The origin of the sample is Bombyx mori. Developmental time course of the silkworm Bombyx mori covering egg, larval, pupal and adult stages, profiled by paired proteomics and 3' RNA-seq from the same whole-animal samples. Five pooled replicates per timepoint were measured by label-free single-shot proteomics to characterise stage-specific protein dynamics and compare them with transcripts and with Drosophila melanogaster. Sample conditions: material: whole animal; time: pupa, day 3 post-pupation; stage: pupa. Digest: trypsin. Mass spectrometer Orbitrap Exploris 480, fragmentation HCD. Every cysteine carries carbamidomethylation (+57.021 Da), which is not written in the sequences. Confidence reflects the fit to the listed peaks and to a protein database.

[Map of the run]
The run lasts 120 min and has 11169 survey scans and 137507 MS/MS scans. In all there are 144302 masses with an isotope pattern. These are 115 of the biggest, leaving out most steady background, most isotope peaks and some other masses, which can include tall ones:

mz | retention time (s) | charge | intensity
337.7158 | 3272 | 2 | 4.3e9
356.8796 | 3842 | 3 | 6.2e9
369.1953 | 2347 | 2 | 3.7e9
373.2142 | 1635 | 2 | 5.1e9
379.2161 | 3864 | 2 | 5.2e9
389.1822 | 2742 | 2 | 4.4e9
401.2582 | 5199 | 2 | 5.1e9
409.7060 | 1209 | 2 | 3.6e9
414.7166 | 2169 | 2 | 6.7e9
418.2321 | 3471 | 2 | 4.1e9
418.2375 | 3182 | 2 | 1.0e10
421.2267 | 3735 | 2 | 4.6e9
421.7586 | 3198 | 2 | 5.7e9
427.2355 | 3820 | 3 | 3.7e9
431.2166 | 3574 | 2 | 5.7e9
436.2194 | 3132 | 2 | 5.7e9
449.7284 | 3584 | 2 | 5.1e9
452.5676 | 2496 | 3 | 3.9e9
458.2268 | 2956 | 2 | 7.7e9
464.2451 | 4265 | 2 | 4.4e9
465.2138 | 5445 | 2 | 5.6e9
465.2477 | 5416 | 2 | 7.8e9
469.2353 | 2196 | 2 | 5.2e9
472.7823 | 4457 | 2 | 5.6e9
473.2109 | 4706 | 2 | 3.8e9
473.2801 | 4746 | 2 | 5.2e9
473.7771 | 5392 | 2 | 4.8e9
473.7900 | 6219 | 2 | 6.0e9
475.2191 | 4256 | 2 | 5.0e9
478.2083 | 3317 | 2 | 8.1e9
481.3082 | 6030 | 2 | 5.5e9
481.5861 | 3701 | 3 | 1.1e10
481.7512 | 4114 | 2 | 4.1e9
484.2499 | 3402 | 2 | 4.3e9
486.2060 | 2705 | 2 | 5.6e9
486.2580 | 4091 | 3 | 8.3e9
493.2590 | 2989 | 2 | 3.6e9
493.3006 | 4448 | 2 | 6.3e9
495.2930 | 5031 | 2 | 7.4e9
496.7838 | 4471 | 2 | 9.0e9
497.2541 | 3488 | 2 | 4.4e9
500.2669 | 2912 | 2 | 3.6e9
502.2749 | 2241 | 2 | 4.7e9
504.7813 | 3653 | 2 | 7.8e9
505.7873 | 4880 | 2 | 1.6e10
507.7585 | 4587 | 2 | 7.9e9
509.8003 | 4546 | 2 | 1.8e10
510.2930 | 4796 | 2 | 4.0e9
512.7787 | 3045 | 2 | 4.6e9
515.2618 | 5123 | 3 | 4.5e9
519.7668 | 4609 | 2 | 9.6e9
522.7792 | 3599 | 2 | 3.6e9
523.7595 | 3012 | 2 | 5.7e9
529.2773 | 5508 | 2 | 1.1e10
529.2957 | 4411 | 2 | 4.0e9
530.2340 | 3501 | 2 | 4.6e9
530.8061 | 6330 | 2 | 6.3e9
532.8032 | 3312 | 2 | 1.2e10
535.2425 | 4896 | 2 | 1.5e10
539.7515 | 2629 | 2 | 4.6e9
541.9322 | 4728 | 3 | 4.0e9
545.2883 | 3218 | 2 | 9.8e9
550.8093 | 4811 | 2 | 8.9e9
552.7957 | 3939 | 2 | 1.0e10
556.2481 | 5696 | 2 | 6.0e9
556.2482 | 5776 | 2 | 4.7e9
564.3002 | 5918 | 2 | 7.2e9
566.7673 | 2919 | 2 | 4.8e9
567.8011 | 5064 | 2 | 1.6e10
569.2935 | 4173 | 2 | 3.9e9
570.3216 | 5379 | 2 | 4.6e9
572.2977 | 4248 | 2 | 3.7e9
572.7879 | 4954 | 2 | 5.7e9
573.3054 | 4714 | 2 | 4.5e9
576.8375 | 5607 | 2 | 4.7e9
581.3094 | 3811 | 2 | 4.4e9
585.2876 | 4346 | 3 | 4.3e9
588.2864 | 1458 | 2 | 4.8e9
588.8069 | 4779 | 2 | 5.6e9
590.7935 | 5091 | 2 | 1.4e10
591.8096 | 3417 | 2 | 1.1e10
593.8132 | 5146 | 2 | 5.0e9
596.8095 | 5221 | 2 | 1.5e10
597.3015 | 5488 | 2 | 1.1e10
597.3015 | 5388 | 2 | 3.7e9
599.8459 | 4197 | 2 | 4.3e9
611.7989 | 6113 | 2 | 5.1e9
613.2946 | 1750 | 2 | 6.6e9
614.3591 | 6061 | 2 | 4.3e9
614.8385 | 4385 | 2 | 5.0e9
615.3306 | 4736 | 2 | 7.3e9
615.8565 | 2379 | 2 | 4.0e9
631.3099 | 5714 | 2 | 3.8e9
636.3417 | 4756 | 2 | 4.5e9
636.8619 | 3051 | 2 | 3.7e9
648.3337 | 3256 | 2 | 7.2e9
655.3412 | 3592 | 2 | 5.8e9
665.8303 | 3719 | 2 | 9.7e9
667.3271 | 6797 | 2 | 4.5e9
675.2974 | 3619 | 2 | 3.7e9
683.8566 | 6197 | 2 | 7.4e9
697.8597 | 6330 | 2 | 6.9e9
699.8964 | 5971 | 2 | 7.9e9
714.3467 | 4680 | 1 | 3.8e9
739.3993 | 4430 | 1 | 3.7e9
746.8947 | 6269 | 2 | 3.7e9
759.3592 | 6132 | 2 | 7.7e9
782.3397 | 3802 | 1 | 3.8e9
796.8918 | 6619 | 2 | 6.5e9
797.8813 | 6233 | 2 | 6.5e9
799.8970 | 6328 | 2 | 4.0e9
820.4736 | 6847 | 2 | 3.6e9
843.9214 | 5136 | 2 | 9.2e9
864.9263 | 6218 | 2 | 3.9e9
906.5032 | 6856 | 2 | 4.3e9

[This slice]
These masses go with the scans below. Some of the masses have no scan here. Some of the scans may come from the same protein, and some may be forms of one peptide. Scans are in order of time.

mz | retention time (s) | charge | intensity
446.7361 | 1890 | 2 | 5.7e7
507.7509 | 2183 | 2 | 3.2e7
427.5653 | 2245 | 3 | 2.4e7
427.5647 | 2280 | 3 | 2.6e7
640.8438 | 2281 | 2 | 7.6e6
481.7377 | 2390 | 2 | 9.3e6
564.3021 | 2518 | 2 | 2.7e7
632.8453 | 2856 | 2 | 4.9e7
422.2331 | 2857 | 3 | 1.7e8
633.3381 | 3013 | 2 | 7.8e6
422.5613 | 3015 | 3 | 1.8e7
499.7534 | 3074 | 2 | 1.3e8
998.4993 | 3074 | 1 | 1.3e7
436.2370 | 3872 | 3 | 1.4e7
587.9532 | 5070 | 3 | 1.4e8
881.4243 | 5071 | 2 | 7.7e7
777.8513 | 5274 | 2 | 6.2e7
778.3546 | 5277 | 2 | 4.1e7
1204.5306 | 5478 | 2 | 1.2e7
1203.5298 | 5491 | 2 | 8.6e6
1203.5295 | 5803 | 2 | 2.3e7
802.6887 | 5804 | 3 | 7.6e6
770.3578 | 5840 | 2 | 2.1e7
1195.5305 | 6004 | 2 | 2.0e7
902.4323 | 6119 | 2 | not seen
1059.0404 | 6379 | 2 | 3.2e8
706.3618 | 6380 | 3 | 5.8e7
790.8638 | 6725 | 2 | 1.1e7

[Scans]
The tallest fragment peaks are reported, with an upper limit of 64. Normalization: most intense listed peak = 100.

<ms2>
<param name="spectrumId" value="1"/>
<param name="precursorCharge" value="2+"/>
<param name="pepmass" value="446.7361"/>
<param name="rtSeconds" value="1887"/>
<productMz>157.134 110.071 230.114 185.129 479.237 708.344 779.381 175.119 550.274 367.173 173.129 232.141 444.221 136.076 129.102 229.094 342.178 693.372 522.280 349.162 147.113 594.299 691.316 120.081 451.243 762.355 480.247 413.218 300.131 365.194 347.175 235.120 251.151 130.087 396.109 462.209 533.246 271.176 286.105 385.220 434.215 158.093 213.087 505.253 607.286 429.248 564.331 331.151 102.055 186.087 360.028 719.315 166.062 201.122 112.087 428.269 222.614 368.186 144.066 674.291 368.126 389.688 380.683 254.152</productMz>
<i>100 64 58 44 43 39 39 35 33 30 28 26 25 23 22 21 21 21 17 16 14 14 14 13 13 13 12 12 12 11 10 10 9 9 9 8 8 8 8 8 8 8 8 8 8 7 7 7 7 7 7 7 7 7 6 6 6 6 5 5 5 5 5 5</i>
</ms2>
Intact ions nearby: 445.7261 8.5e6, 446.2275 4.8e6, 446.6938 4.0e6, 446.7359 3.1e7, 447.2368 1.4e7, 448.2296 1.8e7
Leading candidate: LANNIHPN
Certainty: 0.99
Annotation: 110.071 Imm-H, 157.134 a2, 158.093 internal AN-CO, 185.129 b2, 186.087 internal AN, 213.087 y2-NH3, 229.094 internal NN, 230.114 y2, 235.120 internal HP, 251.151 internal IH, 271.176 a3, 300.131 internal ANN, 342.178 internal NNI, 349.162 y3-H2O, 365.194 internal NIH, 367.173 y3, 385.220 a4, 413.218 b4, 479.237 internal NNIH, 594.299 y5, 691.316 y6-NH3, 708.344 y6, 762.355 y7-NH3, 779.381 y7

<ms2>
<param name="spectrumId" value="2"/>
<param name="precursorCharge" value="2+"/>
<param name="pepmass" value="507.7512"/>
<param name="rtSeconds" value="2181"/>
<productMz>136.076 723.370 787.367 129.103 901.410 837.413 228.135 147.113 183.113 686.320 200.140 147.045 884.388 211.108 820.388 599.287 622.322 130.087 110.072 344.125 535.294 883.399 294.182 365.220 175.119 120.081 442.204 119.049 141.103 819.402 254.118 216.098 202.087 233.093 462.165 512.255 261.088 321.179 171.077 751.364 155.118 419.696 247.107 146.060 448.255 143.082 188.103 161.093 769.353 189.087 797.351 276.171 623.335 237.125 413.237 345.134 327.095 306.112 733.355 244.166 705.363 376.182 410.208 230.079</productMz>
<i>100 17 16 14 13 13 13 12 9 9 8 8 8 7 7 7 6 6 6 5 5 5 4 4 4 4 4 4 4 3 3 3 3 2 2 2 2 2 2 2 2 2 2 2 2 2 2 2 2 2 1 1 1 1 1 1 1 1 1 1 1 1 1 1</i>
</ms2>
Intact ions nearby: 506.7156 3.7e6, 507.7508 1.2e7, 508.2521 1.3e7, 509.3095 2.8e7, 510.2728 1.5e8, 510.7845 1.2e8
Leading candidate: INTSSM[Oxidation]AFK
Certainty: 0.99
Annotation: 120.081 Imm-F, 129.103 y1-H2O, 130.087 y1-NH3, 147.113 y1, 200.140 a2, 211.108 b2-NH3, 228.135 b2, 276.171 y2-H2O, 294.182 y2, 306.112 internal SM[Oxidation]A, 365.220 y3, 442.204 y8-H2O^2, 448.255 y4-CH4SO, 512.255 y4, 599.287 y5, 622.322 y6-CH4SO, 686.320 y6, 723.370 y7-CH4SO, 769.353 y7-H2O, 787.367 y7, 837.413 y8-CH4SO, 883.399 y8-H2O, 884.388 y8-NH3, 901.410 y8

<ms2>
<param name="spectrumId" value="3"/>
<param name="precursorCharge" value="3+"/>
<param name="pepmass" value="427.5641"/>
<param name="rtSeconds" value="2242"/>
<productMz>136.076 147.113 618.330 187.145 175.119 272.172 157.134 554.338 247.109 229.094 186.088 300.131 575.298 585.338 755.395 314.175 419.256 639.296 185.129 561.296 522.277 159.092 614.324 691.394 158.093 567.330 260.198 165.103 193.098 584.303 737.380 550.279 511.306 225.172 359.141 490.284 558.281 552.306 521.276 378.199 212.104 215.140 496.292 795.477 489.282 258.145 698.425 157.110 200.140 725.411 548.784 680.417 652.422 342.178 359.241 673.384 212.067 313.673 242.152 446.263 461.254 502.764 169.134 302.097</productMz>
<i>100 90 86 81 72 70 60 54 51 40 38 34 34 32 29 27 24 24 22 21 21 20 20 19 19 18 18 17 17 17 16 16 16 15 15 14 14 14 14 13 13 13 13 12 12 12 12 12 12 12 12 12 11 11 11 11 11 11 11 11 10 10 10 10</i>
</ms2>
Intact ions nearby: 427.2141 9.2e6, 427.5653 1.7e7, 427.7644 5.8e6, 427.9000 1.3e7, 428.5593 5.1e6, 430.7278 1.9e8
Against scan 1, this peptide measures about 388.21 Da heavier. The peaks in common include scan 1's b2. Moved by the same mass: that scan's y2 to 618.330 (y5 here), y3 to 755.395 (y6 here).
Leading candidate: LANNIHPNM[Oxidation]IK
Certainty: 0.99
Annotation: 147.113 y1, 157.134 a2, 185.129 b2, 260.198 y2, 300.131 internal ANN, 342.178 internal NNI, 359.141 internal PNM[Oxidation], 378.199 y6^2, 521.276 y4, 548.784 y9^2, 552.306 y10-CH4SO^2, 584.303 y10^2, 618.330 y5, 691.394 y6-CH4SO, 755.395 y6

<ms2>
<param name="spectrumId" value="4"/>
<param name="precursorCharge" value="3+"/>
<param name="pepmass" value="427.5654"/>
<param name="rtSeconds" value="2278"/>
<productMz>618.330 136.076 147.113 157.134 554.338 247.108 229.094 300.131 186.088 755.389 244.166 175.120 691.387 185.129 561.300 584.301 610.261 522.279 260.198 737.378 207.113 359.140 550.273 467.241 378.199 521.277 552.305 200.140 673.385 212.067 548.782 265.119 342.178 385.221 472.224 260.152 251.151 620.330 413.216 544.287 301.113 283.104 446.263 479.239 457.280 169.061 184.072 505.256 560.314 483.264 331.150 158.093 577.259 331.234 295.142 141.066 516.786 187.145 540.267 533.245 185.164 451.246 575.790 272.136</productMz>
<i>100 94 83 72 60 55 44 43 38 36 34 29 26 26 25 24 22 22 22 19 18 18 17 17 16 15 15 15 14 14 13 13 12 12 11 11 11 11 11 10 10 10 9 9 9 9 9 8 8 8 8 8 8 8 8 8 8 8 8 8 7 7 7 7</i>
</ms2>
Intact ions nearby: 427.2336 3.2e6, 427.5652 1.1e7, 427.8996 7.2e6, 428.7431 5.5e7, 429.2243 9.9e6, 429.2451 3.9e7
The same precursor as scan 3. The peaks in common include scan 3's y1, y2, y4, y5, y6, y6^2, y9^2 and y10^2.
Leading candidate: LANNIHPNM[Oxidation]IK
Certainty: 0.99
Annotation: 147.113 y1, 157.134 a2, 185.129 b2, 260.198 y2, 300.131 internal ANN, 342.178 internal NNI, 359.140 internal PNM[Oxidation], 378.199 y6^2, 385.221 a4, 413.216 b4, 457.280 y4-CH4SO, 472.224 internal PNM[Oxidation]I, 479.239 internal NNIH, 516.786 y9-CH4SO^2, 521.277 y4, 540.267 y9-NH3^2, 548.782 y9^2, 552.305 y10-CH4SO^2, 575.790 y10-NH3^2, 584.301 y10^2, 618.330 y5, 691.387 y6-CH4SO, 755.389 y6

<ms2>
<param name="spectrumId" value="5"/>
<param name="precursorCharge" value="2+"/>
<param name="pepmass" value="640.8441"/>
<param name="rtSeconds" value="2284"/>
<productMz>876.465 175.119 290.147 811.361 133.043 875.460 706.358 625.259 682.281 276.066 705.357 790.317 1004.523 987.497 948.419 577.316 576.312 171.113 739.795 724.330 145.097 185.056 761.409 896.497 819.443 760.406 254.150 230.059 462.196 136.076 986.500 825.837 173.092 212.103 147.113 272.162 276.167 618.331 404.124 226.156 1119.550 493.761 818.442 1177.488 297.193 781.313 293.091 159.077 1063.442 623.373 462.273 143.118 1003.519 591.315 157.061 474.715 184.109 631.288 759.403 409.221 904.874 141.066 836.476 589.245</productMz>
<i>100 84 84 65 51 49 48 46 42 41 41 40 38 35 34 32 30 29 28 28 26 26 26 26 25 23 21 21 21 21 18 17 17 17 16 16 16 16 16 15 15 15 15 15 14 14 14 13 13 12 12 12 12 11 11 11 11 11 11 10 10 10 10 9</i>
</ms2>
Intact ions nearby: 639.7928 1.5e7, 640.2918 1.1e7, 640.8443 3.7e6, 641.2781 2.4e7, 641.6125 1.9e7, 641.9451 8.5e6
Leading candidate: LANNIHPNM[Oxidation]IK
Certainty: 0.55
Lower-ranked matches: VAFRTPFDATR - 0.15; another sequence or form - 0.30
More than one peptide fits the precursor and some of the fragments.
Annotation (top candidate): 147.113 y1, 618.331 y5, 760.406 b7
Probable second peptide in the scan: LGTATDGENDHSVYGDDR, charge 3, m/z 641.28; its peaks: 171.113 b2, 175.119 y1, 272.162 b3, 290.147 y2, 462.196 y4, 625.259 y5, 724.330 y6, 811.361 y7, 948.419 y8, 1063.442 y9, 1177.488 y10

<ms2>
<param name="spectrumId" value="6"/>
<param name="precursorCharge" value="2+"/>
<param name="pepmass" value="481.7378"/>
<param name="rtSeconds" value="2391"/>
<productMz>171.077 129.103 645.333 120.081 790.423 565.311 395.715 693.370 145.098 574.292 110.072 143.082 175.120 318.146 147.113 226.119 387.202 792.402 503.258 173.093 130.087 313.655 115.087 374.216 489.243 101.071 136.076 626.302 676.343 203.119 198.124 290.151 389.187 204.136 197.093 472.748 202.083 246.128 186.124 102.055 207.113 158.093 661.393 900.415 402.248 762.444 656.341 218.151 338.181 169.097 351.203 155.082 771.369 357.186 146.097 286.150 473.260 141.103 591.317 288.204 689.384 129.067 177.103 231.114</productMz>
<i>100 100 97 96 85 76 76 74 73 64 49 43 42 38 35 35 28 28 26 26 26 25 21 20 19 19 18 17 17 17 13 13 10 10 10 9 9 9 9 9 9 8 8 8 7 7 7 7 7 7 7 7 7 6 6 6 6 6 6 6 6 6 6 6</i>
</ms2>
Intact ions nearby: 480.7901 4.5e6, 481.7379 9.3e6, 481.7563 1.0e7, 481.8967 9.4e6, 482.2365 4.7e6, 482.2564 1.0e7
Leading candidate: [Delta:H(2)C(2)]-SGFAAEAQR
Certainty: 0.85
Lower-ranked matches: another sequence or form - 0.15
Annotation: 101.071 Imm-Q, 102.055 Imm-E, 120.081 Imm-F, 143.082 a2, 158.093 y1-NH3, 171.077 b2, 175.120 y1, 286.150 y2-NH3, 290.151 a3, 318.146 b3, 357.186 y3-NH3, 374.216 y3, 389.187 b4, 503.258 y4, 574.292 y5, 645.333 y6, 792.402 y7

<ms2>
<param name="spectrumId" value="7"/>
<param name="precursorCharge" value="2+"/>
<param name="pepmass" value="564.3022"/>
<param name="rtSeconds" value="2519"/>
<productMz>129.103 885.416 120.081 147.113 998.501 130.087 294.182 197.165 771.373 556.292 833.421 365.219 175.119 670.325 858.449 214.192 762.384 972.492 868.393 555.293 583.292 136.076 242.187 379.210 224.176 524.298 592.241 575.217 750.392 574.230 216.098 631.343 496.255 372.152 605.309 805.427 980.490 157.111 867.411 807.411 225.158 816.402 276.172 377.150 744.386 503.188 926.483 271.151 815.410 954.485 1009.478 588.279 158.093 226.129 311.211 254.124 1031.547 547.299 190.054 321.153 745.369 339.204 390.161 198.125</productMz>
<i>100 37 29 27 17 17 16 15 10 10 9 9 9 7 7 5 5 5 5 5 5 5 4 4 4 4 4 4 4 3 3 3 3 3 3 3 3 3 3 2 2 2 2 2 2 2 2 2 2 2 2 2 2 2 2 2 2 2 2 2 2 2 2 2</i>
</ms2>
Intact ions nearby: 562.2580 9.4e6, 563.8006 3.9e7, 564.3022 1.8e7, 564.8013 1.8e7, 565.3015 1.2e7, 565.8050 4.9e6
Leading candidate: KINTSSMAFK selected as M+1
Certainty: 0.99
Annotation: 120.081 Imm-F, 129.103 y1-H2O, 130.087 y1-NH3, 147.113 y1, 214.192 a2, 216.098 internal NT, 224.176 b2-H2O, 225.158 b2-NH3, 242.187 b2, 276.172 y2-H2O, 294.182 y2, 339.204 b3-NH3, 365.219 y3, 377.150 internal SSMA, 390.161 internal NTSS, 496.255 y4, 555.293 precursor-NH3^2, 583.292 y5, 631.343 b6, 670.325 y6, 762.384 b7, 771.373 y7, 805.427 a8, 815.410 b8-H2O, 816.402 b8-NH3, 833.421 b8, 867.411 y8-H2O, 868.393 y8-NH3, 885.416 y8, 980.490 b9, 998.501 y9

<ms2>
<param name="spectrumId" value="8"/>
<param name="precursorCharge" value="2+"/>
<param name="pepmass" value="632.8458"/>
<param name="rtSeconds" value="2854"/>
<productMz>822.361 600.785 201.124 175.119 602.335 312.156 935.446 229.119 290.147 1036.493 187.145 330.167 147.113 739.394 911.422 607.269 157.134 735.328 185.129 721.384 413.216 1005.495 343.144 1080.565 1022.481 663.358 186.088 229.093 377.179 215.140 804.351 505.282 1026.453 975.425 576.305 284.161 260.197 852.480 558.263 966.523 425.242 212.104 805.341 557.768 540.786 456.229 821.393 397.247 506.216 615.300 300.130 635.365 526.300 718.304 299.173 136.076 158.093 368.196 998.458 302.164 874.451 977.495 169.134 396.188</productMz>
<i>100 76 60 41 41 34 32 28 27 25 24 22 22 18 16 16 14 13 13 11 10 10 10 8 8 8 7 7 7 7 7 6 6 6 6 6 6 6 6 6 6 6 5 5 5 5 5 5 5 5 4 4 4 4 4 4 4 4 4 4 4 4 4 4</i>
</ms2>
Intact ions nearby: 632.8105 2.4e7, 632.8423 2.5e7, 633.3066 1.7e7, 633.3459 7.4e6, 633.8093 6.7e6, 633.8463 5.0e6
Relative to scan 3, the neutral mass is about 15.99 Da lighter. The peaks in common include that scan's b2, y1 and y2. Shifted by that mass, divided by the ion's charge: scan 3's y4 to 505.282, y5 to 602.335, y6 to 739.394, y9^2 to 540.786, y10^2 to 576.305.
Leading candidate: LANNIHPNMIK
Certainty: 0.99
Annotation: 147.113 y1, 157.134 a2, 185.129 b2, 260.197 y2, 299.173 b3, 300.130 internal ANN, 343.144 internal PNM, 396.188 b4-NH3, 413.216 b4, 456.229 internal PNMI, 505.282 y4, 526.300 b5, 540.786 y9^2, 576.305 y10^2, 602.335 y5, 635.365 a6, 663.358 b6, 739.394 y6, 852.480 y7, 874.451 b8, 966.523 y8, 977.495 a9, 1005.495 b9, 1080.565 y9
Probable second peptide in the scan: DLTISQTESDR, charge 2, m/z 632.81; its peaks: 175.119 y1, 229.119 b2, 290.147 y2, 330.167 b3, 377.179 y3, 607.269 y5, 735.328 y6, 822.361 y7, 935.446 y8, 1036.493 y9

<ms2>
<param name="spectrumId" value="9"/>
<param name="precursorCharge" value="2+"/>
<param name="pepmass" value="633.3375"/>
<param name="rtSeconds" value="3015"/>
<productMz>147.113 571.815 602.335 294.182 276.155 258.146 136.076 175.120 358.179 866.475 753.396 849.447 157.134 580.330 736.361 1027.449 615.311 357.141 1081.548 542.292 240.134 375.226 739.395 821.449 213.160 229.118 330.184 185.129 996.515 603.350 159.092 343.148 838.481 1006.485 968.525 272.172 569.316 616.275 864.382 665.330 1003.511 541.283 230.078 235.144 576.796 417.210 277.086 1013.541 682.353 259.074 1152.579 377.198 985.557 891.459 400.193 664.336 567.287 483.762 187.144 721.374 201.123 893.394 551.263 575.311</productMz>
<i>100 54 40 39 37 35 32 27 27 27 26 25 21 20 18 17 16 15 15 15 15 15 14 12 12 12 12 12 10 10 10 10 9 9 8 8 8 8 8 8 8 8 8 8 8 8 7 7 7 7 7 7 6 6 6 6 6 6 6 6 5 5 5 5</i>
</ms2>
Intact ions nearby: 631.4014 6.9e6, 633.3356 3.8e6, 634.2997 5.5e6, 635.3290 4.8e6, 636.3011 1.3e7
Relative to scan 8, this peptide measures about 0.98 Da heavier. Recurring here: scan 8's b2, y1, y5 and y6. Shifted by that mass, divided by the ion's charge: scan 8's b6 to 664.336, b9 to 1006.485, y9 to 1081.548, y9^2 to 541.283, y10^2 to 576.796.
Leading candidate: LAN[Deamidated]NIHPNMIK
Certainty: 0.90
Lower-ranked matches: LANN[Deamidated]IHPNMIK - 0.05
Localization is not certain.
Annotation (top candidate): 147.113 y1, 157.134 a2, 185.129 b2, 483.762 y8^2, 541.283 y9^2, 576.796 y10^2, 602.335 y5, 664.336 b6, 739.395 y6, 1006.485 b9, 1081.548 y9, 1152.579 y10

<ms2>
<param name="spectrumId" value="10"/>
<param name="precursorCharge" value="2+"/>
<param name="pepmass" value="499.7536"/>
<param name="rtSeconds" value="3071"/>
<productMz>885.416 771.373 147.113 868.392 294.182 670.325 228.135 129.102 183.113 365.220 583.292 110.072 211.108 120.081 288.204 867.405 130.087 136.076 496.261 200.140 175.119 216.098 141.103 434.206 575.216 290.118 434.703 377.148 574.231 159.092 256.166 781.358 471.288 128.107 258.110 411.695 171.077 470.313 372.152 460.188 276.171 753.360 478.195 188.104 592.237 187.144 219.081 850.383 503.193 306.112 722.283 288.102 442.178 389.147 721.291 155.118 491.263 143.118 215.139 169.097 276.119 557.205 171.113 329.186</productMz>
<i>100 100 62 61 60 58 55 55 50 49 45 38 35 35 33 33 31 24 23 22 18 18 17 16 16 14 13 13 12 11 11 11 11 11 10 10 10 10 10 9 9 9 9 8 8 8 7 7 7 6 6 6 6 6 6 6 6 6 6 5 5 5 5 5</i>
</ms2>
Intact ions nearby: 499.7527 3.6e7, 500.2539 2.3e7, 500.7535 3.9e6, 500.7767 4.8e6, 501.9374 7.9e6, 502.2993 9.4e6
Relative to scan 2, this peptide measures about 16.00 Da lighter. Shared peaks include that scan's b2, y1, y2 and y3. Moved by the same mass: that scan's y4 to 496.261, y5 to 583.292, y6 to 670.325, y7 to 771.373, y8 to 885.416.
Leading candidate: INTSSMAFK
Certainty: 0.99
Annotation: 120.081 Imm-F, 129.102 y1-H2O, 130.087 y1-NH3, 147.113 y1, 188.104 internal NT-CO, 200.140 a2, 211.108 b2-NH3, 216.098 internal NT, 219.081 internal SM, 228.135 b2, 258.110 internal TSS-H2O, 276.119 internal TSS, 276.171 y2-H2O, 288.102 internal SSM-H2O, 290.118 internal SMA, 294.182 y2, 306.112 internal SSM, 329.186 b3, 365.220 y3, 377.148 internal SSMA, 434.206 y8-H2O^2, 434.703 y8-NH3^2, 496.261 y4, 583.292 y5, 670.325 y6, 753.360 y7-H2O, 771.373 y7, 867.405 y8-H2O, 868.392 y8-NH3, 885.416 y8

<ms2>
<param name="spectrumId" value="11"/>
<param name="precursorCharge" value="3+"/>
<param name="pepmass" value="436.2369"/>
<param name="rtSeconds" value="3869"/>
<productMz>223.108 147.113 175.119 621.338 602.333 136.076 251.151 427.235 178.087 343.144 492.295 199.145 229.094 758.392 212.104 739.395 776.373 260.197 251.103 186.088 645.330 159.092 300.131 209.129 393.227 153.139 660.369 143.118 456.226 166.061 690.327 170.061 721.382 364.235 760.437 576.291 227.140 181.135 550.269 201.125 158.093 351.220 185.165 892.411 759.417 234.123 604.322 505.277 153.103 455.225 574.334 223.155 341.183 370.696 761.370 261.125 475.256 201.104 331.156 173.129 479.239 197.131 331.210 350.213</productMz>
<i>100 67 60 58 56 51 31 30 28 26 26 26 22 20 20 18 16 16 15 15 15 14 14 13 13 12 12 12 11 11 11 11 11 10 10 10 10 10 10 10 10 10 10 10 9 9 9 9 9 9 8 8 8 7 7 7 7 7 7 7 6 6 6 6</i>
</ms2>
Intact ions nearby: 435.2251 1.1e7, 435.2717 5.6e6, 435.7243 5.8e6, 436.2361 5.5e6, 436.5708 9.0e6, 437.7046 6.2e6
Against scan 8, this peptide measures about 42.01 Da heavier. The peaks in common include that scan's y1, y2, y4, y5 and y6. Shifted by that mass: scan 8's b2 to 227.140, b3 to 341.183, b4 to 455.225.
Leading candidate: [Acetyl]-LANNIHPNMIK
Certainty: 0.90
Annotation: 147.113 y1, 199.145 a2, 209.129 b2-H2O, 227.140 b2, 260.197 y2, 300.131 internal ANN, 341.183 b3, 343.144 internal PNM, 455.225 b4, 456.226 internal PNMI, 475.256 y8-NH3^2, 479.239 internal NNIH, 505.277 y4, 602.333 y5, 739.395 y6

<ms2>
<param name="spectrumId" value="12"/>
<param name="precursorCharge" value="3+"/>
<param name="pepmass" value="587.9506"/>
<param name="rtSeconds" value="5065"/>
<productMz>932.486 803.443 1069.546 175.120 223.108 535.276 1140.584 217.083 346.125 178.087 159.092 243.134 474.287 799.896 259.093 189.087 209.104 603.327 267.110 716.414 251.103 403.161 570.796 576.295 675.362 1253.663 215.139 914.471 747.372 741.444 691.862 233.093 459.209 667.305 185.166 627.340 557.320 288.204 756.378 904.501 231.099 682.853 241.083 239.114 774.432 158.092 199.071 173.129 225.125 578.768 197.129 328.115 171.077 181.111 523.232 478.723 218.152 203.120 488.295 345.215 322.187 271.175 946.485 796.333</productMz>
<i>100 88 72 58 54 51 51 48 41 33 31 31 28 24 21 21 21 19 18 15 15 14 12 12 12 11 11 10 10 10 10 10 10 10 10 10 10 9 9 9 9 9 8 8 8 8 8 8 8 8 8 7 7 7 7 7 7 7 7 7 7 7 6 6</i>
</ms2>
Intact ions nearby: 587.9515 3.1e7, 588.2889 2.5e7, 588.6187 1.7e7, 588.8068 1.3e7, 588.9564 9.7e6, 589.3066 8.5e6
Leading candidate: YSEELAHESLEWIR
Certainty: 0.90
Annotation: 158.092 y1-NH3, 159.092 Imm-W, 175.120 y1, 181.111 internal AH-CO, 189.087 internal SE-CO, 199.071 internal SE-H2O, 209.104 internal AH, 215.139 internal EL-CO, 217.083 internal SE, 223.108 a2, 225.125 internal EL-H2O, 231.099 internal EE-CO, 233.093 b2-H2O, 239.114 internal HE-CO, 241.083 internal EE-H2O, 243.134 internal EL, 251.103 b2, 259.093 internal EE, 267.110 internal HE, 271.175 y2-NH3, 288.204 y2, 322.187 internal LAH, 328.115 internal SEE-H2O, 346.125 internal SEE, 459.209 internal SEEL, 474.287 y3, 535.276 y8^2, 570.796 y9^2, 603.327 y4, 627.340 y10^2, 682.853 y11-H2O^2, 691.862 y11^2, 716.414 y5, 747.372 y12-H2O^2, 756.378 y12^2, 799.896 y13^2, 803.443 y6, 914.471 y7-H2O, 932.486 y7, 1069.546 y8, 1140.584 y9, 1253.663 y10

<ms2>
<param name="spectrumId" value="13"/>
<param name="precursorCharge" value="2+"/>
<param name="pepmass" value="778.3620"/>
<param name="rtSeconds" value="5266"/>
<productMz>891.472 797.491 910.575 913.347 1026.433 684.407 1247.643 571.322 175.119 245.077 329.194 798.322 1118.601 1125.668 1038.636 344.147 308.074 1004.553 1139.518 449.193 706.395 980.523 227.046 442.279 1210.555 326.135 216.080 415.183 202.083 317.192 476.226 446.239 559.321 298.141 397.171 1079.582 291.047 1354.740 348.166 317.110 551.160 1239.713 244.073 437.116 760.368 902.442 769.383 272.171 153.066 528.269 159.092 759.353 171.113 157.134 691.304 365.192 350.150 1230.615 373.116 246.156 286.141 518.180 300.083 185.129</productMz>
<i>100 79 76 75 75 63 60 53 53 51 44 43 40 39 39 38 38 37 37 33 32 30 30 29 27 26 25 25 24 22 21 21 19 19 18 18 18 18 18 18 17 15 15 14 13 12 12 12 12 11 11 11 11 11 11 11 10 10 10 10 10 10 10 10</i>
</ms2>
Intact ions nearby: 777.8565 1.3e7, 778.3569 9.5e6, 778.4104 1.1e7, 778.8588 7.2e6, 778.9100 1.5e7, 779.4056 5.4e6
Leading candidate: CM[Oxidation]ENINAFLEAAR selected as M+1
Certainty: 0.99
Annotation: 175.119 y1, 246.156 y2, 308.074 b2, 317.192 y3, 373.116 b3-CH4SO, 437.116 b3, 446.239 y4, 551.160 b4, 559.321 y5, 706.395 y6, 891.472 y8, 1004.553 y9, 1118.601 y10, 1230.615 y11-NH3, 1247.643 y11

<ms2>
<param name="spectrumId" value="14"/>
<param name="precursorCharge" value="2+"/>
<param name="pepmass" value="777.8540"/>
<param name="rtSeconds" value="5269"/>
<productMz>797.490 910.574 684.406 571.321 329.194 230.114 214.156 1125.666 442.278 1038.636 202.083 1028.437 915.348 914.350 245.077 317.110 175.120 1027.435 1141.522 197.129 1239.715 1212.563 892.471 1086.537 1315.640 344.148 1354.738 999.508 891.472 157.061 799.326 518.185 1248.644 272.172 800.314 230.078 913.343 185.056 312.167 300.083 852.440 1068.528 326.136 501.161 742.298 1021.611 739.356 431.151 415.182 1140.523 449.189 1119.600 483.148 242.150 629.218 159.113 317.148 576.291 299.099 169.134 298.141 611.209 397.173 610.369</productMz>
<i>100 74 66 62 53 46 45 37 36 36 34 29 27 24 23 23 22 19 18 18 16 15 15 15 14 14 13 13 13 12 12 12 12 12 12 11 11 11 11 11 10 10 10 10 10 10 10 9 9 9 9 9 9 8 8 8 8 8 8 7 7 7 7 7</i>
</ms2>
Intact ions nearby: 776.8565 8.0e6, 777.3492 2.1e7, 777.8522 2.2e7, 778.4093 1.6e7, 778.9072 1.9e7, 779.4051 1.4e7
Leading candidate: CM[Oxidation]ENINAFLEAAR
Certainty: 0.55
Lower-ranked matches: EDVALIDSFDCGGR selected as M+1 - 0.10; another sequence or form - 0.35
More than one peptide fits the precursor and some of the fragments.
Annotation (top candidate): 175.120 y1, 891.472 y8, 892.471 y8+i
Probable second peptide in the scan: SNDNSQLLIEIGPR, charge 2, m/z 778.41; its peaks: 202.083 b2, 272.172 y2, 317.110 b3, 329.194 y3, 431.151 b4, 442.278 y4, 518.185 b5, 571.321 y5, 684.406 y6, 797.490 y7, 910.574 y8, 1038.636 y9, 1125.666 y10, 1354.738 y12

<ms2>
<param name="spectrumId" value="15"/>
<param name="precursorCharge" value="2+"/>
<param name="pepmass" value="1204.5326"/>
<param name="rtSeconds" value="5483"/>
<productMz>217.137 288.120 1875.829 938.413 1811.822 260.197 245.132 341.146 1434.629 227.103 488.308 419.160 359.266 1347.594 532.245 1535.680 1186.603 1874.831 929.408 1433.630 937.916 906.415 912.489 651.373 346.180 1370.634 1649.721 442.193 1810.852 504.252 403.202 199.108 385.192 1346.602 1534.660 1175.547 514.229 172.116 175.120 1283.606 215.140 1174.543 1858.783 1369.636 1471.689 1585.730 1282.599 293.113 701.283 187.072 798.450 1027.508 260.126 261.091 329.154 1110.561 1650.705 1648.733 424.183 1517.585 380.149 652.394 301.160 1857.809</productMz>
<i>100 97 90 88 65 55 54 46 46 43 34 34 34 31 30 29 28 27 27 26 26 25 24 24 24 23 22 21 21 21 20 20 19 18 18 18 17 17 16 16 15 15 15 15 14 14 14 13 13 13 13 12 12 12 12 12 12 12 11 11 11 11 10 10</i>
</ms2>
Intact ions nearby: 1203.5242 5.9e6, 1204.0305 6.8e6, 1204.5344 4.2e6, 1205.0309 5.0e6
Leading candidate: MITGEPENTSGDM[Oxidation]DNFYEVLK selected as M+2
Certainty: 0.95
Lower-ranked matches: MITGEPEN[Deamidated]TSGDM[Oxidation]DNFYEVLK selected as M+1 - 0.05
The extra dalton could be deamidation or an isotope peak.
Annotation (top candidate): 217.137 a2, 245.132 b2, 260.197 y2, 288.120 internal TGE, 341.146 internal PEN, 346.180 b3, 359.266 y3, 385.192 b4-H2O, 403.202 b4, 442.193 internal PENT, 488.308 y4, 504.252 a5, 514.229 b5-H2O, 532.245 b5, 651.373 y5, 798.450 y6, 912.489 y7, 929.408 y16-NH3^2, 937.916 y16^2, 938.413 y16^2+i, 1027.508 y8, 1174.543 y9, 1175.547 y9+i, 1282.599 y11-CH4SO, 1283.606 y11-CH4SO+i, 1346.602 y11, 1347.594 y11+i, 1369.636 y12-CH4SO, 1370.634 y12-CH4SO+i, 1433.630 y12, 1434.629 y12+i, 1534.660 y13, 1648.733 y14, 1857.809 y16-NH3, 1874.831 y16, 1875.829 y16+i

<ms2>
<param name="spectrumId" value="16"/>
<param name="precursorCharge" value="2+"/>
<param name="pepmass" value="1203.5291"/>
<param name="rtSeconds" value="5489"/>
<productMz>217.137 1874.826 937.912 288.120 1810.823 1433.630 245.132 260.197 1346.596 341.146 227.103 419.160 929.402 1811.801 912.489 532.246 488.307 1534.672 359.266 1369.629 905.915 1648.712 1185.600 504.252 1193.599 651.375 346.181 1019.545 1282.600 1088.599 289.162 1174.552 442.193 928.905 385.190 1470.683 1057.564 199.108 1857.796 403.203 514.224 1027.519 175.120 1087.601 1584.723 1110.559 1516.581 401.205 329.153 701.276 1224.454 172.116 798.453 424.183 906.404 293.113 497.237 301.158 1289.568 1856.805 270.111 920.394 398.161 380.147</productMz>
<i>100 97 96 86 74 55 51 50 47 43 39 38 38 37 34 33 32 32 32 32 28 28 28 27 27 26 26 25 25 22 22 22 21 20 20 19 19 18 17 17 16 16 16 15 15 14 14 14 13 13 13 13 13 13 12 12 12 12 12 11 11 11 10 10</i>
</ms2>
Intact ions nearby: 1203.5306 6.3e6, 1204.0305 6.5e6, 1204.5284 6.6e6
Leading candidate: MITGEPENTSGDM[Oxidation]DNFYEVLK
Certainty: 0.99
Annotation: 199.108 internal EP-CO, 217.137 a2, 227.103 internal EP, 245.132 b2, 260.197 y2, 270.111 internal TGE-H2O, 288.120 internal TGE, 293.113 internal YE, 341.146 internal PEN, 346.181 b3, 359.266 y3, 385.190 b4-H2O, 401.205 internal ITGE, 403.203 b4, 442.193 internal PENT, 488.307 y4, 504.252 a5, 514.224 b5-H2O, 532.246 b5, 651.375 y5, 798.453 y6, 905.915 y16-CH4SO^2, 912.489 y7, 928.905 y16-H2O^2, 929.402 y16-NH3^2, 937.912 y16^2, 1027.519 y8, 1174.552 y9, 1282.600 y11-CH4SO, 1289.568 y10, 1346.596 y11, 1369.629 y12-CH4SO, 1433.630 y12, 1470.683 y13-CH4SO, 1534.672 y13, 1584.723 y14-CH4SO, 1648.712 y14, 1810.823 y16-CH4SO, 1856.805 y16-H2O, 1857.796 y16-NH3, 1874.826 y16

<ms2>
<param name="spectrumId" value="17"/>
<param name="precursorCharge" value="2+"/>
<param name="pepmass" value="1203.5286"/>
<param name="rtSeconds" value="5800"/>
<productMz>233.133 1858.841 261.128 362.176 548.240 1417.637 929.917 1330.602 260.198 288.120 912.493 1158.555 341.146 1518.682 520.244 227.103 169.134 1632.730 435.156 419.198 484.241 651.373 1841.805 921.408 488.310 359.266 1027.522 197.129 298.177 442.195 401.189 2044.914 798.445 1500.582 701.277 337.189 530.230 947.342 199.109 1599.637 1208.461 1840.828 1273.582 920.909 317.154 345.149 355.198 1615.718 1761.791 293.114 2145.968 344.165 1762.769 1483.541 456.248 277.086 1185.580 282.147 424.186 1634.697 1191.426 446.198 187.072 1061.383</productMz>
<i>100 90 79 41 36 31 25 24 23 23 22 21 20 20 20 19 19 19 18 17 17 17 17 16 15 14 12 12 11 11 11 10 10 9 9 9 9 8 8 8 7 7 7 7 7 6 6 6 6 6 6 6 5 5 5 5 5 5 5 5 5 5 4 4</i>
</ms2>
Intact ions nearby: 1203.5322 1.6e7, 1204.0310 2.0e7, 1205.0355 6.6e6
Same precursor as scan 16, but 5 min later. A modification may sit on another residue here, which would move the fragments between the two sites. Recurring here: scan 16's y2, y3, y4, y5, y6, y7 and y8.
Leading candidate: M[Oxidation]ITGEPENTSGDMDNFYEVLK
Certainty: 0.99
Annotation: 187.072 internal GE, 197.129 b2-CH4SO, 199.109 internal EP-CO, 227.103 internal EP, 233.133 a2, 260.198 y2, 261.128 b2, 288.120 internal TGE, 293.114 internal YE, 298.177 b3-CH4SO, 341.146 internal PEN, 344.165 b3-H2O, 355.198 b4-CH4SO, 359.266 y3, 362.176 b3, 401.189 b4-H2O, 419.198 b4, 442.195 internal PENT, 484.241 b5-CH4SO, 488.310 y4, 520.244 a5, 530.230 b5-H2O, 548.240 b5, 651.373 y5, 798.445 y6, 912.493 y7, 920.909 y16-H2O^2, 921.408 y16-NH3^2, 929.917 y16^2, 1027.522 y8, 1158.555 y9, 1273.582 y10, 1330.602 y11, 1417.637 y12, 1518.682 y13, 1615.718 y14-NH3, 1632.730 y14, 1761.791 y15, 1840.828 y16-H2O, 1841.805 y16-NH3, 1858.841 y16

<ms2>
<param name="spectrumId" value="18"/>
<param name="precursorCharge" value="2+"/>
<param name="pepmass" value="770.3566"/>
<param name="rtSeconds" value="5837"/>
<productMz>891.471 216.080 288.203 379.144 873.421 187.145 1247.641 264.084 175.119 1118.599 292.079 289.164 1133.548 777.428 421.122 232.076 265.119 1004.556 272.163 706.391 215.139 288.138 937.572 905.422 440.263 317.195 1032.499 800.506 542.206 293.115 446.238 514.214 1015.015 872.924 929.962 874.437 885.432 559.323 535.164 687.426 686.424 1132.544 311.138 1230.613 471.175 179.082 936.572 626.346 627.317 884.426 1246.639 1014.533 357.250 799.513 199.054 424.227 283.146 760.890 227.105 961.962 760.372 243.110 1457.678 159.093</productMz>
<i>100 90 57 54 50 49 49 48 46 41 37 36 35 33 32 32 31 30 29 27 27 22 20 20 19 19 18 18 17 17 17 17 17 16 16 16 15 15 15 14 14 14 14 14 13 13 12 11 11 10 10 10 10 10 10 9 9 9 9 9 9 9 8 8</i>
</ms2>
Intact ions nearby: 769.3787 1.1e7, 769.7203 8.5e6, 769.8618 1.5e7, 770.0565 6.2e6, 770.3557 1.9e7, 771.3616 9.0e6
Leading candidate: CMENINAFLEAAR selected as M+1
Certainty: 0.90
Annotation: 175.119 y1, 264.084 a2, 292.079 b2, 317.195 y3, 421.122 b3, 446.238 y4, 535.164 b4, 559.323 y5, 706.391 y6, 777.428 y7, 874.437 y8-NH3, 891.471 y8, 1004.556 y9, 1118.599 y10, 1230.613 y11-NH3, 1247.641 y11

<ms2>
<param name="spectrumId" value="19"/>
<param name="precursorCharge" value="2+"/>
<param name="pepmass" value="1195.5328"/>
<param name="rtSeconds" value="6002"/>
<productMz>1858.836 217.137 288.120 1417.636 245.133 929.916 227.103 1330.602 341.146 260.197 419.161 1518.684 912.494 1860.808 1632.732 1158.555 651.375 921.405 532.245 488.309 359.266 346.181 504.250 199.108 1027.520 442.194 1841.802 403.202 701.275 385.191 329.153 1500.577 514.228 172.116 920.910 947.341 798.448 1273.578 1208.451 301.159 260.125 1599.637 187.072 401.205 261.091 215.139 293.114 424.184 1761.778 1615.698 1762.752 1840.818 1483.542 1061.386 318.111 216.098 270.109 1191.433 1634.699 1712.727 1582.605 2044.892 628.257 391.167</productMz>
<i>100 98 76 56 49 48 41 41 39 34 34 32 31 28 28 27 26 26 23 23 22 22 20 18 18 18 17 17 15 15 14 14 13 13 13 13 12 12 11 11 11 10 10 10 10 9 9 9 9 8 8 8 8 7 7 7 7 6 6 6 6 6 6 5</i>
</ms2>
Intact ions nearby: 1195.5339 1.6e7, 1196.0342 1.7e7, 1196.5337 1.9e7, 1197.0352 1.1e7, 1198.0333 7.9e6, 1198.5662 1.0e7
Against scan 17, the neutral mass is about 15.99 Da lighter. Recurring here: scan 17's y10, y11, y12, y13, y14, y15, y16 and y16^2. Shifted by that mass: scan 17's b2 to 245.133, b3 to 346.181, b4 to 403.202, b5 to 532.245.
Leading candidate: MITGEPENTSGDMDNFYEVLK
Certainty: 0.99
Annotation: 187.072 internal GE, 199.108 internal EP-CO, 215.139 internal IT, 216.098 internal NT, 217.137 a2, 227.103 internal EP, 245.133 b2, 260.197 y2, 270.109 internal TGE-H2O, 288.120 internal TGE, 293.114 internal YE, 341.146 internal PEN, 346.181 b3, 359.266 y3, 385.191 b4-H2O, 401.205 internal ITGE, 403.202 b4, 442.194 internal PENT, 488.309 y4, 504.250 a5, 514.228 b5-H2O, 532.245 b5, 651.375 y5, 798.448 y6, 912.494 y7, 920.910 y16-H2O^2, 921.405 y16-NH3^2, 929.916 y16^2, 1027.520 y8, 1158.555 y9, 1273.578 y10, 1330.602 y11, 1417.636 y12, 1518.684 y13, 1615.698 y14-NH3, 1632.732 y14, 1761.778 y15, 1840.818 y16-H2O, 1841.802 y16-NH3, 1858.836 y16, 2044.892 y18

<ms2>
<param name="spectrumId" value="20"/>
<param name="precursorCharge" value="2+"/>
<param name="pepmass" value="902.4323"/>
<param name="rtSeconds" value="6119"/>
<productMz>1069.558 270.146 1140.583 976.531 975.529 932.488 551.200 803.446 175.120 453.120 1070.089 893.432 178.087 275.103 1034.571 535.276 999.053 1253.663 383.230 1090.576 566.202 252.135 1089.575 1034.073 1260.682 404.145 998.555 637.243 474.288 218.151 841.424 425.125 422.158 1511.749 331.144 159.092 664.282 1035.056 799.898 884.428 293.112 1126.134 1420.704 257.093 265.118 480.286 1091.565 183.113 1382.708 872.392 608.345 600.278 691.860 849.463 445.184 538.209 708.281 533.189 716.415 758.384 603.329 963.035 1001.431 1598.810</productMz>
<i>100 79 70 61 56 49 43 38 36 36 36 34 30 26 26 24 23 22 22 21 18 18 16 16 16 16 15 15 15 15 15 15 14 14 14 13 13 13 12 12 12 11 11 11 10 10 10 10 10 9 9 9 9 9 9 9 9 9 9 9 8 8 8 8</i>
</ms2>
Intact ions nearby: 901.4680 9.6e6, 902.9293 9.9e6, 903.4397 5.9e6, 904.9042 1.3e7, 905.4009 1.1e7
Against scan 12, the neutral mass is about 42.02 Da heavier. Recurring here: that scan's y6, y7, y8, y8^2, y9, y10, y11^2 and y13^2.
Leading candidate: [Acetyl]-YSEELAHESLEWIR
Certainty: 0.85
Lower-ranked matches: another sequence or form - 0.15
Annotation: 159.092 Imm-W, 175.120 y1, 178.087 a1, 265.118 a2, 275.103 b2-H2O, 293.112 b2, 404.145 b3-H2O, 422.158 b3, 474.288 y3, 533.189 b4-H2O, 535.276 y8^2, 551.200 b4, 603.329 y4, 664.282 b5, 691.860 y11^2, 716.415 y5, 799.898 y13^2, 803.446 y6, 872.392 b7, 893.432 precursor-H2O^2, 932.488 y7, 1001.431 b8, 1069.558 y8, 1140.583 y9, 1253.663 y10, 1382.708 y11, 1511.749 y12, 1598.810 y13

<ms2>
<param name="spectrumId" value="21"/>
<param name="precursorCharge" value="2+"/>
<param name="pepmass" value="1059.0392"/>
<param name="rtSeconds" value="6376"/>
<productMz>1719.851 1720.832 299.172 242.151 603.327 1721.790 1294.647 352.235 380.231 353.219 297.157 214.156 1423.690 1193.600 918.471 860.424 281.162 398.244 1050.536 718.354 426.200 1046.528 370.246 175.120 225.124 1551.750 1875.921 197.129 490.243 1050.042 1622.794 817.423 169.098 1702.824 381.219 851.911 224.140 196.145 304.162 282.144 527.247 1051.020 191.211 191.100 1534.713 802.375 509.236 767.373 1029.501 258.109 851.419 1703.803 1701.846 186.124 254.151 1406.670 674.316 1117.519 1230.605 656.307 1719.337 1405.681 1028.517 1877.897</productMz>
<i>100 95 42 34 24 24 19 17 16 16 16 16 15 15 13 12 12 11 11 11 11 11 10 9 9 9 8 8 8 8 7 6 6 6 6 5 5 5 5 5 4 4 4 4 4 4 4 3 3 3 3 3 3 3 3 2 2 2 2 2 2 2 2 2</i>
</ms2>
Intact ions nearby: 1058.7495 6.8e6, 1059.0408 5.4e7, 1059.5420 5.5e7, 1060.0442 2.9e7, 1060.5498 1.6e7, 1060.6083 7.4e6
Leading candidate: QLGVPAQETFQTVDLWER
Certainty: 0.99
Annotation: 169.098 internal PA, 175.120 y1, 197.129 internal VP, 214.156 a2, 224.140 b2-H2O, 225.124 b2-NH3, 242.151 b2, 254.151 internal GVP, 258.109 internal QE, 281.162 b3-H2O, 282.144 b3-NH3, 297.157 internal PAQ, 299.172 b3, 304.162 y2, 370.246 a4, 380.231 b4-H2O, 398.244 b4, 426.200 internal PAQE, 490.243 y3, 527.247 internal PAQET, 603.327 y4, 674.316 internal PAQETF, 718.354 y5, 767.373 y12-H2O^2, 817.423 y6, 851.419 y14-H2O^2, 851.911 y14-NH3^2, 860.424 y14^2, 918.471 y7, 1028.517 y8-H2O, 1029.501 y8-NH3, 1046.528 y8, 1050.042 precursor-H2O^2, 1050.536 precursor-NH3^2, 1193.600 y9, 1294.647 y10, 1405.681 y11-H2O, 1406.670 y11-NH3, 1423.690 y11, 1534.713 y12-NH3, 1551.750 y12, 1622.794 y13, 1702.824 y14-NH3, 1719.851 y14, 1875.921 y16

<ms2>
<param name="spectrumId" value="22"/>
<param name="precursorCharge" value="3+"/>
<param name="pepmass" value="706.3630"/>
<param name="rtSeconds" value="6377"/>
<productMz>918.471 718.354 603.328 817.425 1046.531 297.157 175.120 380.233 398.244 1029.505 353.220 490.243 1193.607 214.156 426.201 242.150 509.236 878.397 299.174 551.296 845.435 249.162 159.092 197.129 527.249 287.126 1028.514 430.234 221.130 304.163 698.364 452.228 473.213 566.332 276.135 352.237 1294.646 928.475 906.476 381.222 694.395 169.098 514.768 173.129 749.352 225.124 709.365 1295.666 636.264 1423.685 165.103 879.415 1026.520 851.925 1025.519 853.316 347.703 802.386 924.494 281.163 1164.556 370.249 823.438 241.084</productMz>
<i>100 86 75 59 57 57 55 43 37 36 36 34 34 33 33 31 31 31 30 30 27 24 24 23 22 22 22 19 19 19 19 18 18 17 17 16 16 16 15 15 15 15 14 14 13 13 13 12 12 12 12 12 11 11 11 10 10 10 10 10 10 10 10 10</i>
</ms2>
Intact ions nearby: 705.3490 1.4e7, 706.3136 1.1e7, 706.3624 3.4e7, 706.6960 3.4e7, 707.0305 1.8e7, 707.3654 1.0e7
The same neutral mass as scan 21, in a different charge state and at about the same time. Recurring here: that scan's y4, y5, y6, y7, y8, y9, y10 and y11.
Leading candidate: QLGVPAQETFQTVDLWER
Certainty: 0.99
Annotation: 159.092 Imm-W, 169.098 internal PA, 175.120 y1, 197.129 internal VP, 214.156 a2, 225.124 b2-NH3, 242.150 b2, 276.135 internal FQ, 281.163 b3-H2O, 297.157 internal PAQ, 299.174 b3, 304.163 y2, 370.249 a4, 380.233 b4-H2O, 398.244 b4, 426.201 internal PAQE, 473.213 y3-NH3, 490.243 y3, 514.768 y8-H2O^2, 527.249 internal PAQET, 566.332 b6, 603.328 y4, 694.395 b7, 718.354 y5, 817.425 y6, 823.438 b8, 906.476 b9-H2O, 918.471 y7, 1028.514 y8-H2O, 1029.505 y8-NH3, 1046.531 y8, 1193.607 y9, 1294.646 y10, 1423.685 y11

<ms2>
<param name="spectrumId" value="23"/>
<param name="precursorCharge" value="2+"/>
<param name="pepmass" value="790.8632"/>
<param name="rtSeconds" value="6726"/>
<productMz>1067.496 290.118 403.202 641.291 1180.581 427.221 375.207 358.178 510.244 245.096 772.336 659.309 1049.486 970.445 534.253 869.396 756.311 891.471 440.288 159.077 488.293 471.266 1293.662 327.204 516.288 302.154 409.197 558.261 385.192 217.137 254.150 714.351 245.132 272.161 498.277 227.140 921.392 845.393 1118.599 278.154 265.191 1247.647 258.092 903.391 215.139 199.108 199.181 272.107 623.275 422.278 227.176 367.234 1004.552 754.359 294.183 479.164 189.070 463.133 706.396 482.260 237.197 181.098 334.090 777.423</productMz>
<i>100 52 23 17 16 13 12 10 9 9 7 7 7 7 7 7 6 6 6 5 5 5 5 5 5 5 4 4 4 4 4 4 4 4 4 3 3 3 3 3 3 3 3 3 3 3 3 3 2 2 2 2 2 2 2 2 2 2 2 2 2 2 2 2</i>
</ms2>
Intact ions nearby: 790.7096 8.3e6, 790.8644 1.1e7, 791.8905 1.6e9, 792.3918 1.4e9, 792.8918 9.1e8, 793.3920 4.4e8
Leading candidate: [Acetyl]-CMENINAFLEAAR
Certainty: 0.40
Lower-ranked matches: another sequence or form - 0.60
Annotation: 334.090 b2, 463.133 b3, 706.396 y6, 777.423 y7, 891.471 y8, 1004.552 y9, 1118.599 y10, 1247.647 y11

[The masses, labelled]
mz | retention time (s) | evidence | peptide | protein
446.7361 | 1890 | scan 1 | LANNIHPN | Transgelin (Q1HQ70)
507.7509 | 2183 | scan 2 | INTSSM[Oxidation]AFK | Transgelin (Q1HQ70)
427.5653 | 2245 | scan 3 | LANNIHPNM[Oxidation]IK | Transgelin (Q1HQ70)
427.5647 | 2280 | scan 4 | LANNIHPNM[Oxidation]IK | Transgelin (Q1HQ70)
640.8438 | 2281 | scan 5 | LANNIHPNM[Oxidation]IK (uncertain) | Transgelin (Q1HQ70), if the peptide is right
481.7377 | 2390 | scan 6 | [Delta:H(2)C(2)]-SGFAAEAQR | Transgelin (Q1HQ70)
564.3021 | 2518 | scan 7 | KINTSSMAFK selected as M+1 | Transgelin (Q1HQ70)
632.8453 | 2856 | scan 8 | LANNIHPNMIK | Transgelin (Q1HQ70)
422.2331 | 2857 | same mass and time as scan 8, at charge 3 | LANNIHPNMIK | Transgelin (Q1HQ70)
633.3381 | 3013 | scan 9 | LAN[Deamidated]NIHPNMIK (site uncertain) | Transgelin (Q1HQ70)
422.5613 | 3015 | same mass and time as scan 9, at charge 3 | LAN[Deamidated]NIHPNMIK (site uncertain) | Transgelin (Q1HQ70)
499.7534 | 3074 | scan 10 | INTSSMAFK | Transgelin (Q1HQ70)
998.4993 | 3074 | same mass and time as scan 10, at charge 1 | INTSSMAFK | Transgelin (Q1HQ70)
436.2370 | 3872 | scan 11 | [Acetyl]-LANNIHPNMIK | Transgelin (Q1HQ70)
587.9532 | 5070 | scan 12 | YSEELAHESLEWIR | Transgelin (Q1HQ70)
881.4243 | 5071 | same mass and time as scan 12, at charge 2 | YSEELAHESLEWIR | Transgelin (Q1HQ70)
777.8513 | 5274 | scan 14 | CM[Oxidation]ENINAFLEAAR (uncertain) | Transgelin (Q1HQ70), if the peptide is right
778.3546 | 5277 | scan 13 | CM[Oxidation]ENINAFLEAAR selected as M+1 | Transgelin (Q1HQ70)
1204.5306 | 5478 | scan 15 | MITGEPENTSGDM[Oxidation]DNFYEVLK selected as M+2 | Transgelin (Q1HQ70)
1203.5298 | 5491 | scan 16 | MITGEPENTSGDM[Oxidation]DNFYEVLK | Transgelin (Q1HQ70)
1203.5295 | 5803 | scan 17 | M[Oxidation]ITGEPENTSGDMDNFYEVLK | Transgelin (Q1HQ70)
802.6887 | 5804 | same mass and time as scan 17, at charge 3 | M[Oxidation]ITGEPENTSGDMDNFYEVLK | Transgelin (Q1HQ70)
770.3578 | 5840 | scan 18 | CMENINAFLEAAR selected as M+1 | Transgelin (Q1HQ70)
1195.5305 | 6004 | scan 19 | MITGEPENTSGDMDNFYEVLK | Transgelin (Q1HQ70)
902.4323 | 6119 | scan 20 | [Acetyl]-YSEELAHESLEWIR | Transgelin (Q1HQ70)
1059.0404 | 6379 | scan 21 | QLGVPAQETFQTVDLWER | Transgelin (Q1HQ70)
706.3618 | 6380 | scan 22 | QLGVPAQETFQTVDLWER | Transgelin (Q1HQ70)
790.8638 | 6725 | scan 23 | [Acetyl]-CMENINAFLEAAR (only a guess) | Transgelin (Q1HQ70), if the peptide is right

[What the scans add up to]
- Scans 1, 2, 3, 4, 6, 7, 8, 9, 10, 11, 12, 13, 15, 16, 17, 18, 19, 20, 21 and 22: 9 peptides of Transgelin (732906, Q1HQ70). These scans cover residues 9-17, 23-57 and 65-116 of its 188 residues. Scans 5, 14 and 23 may belong here too.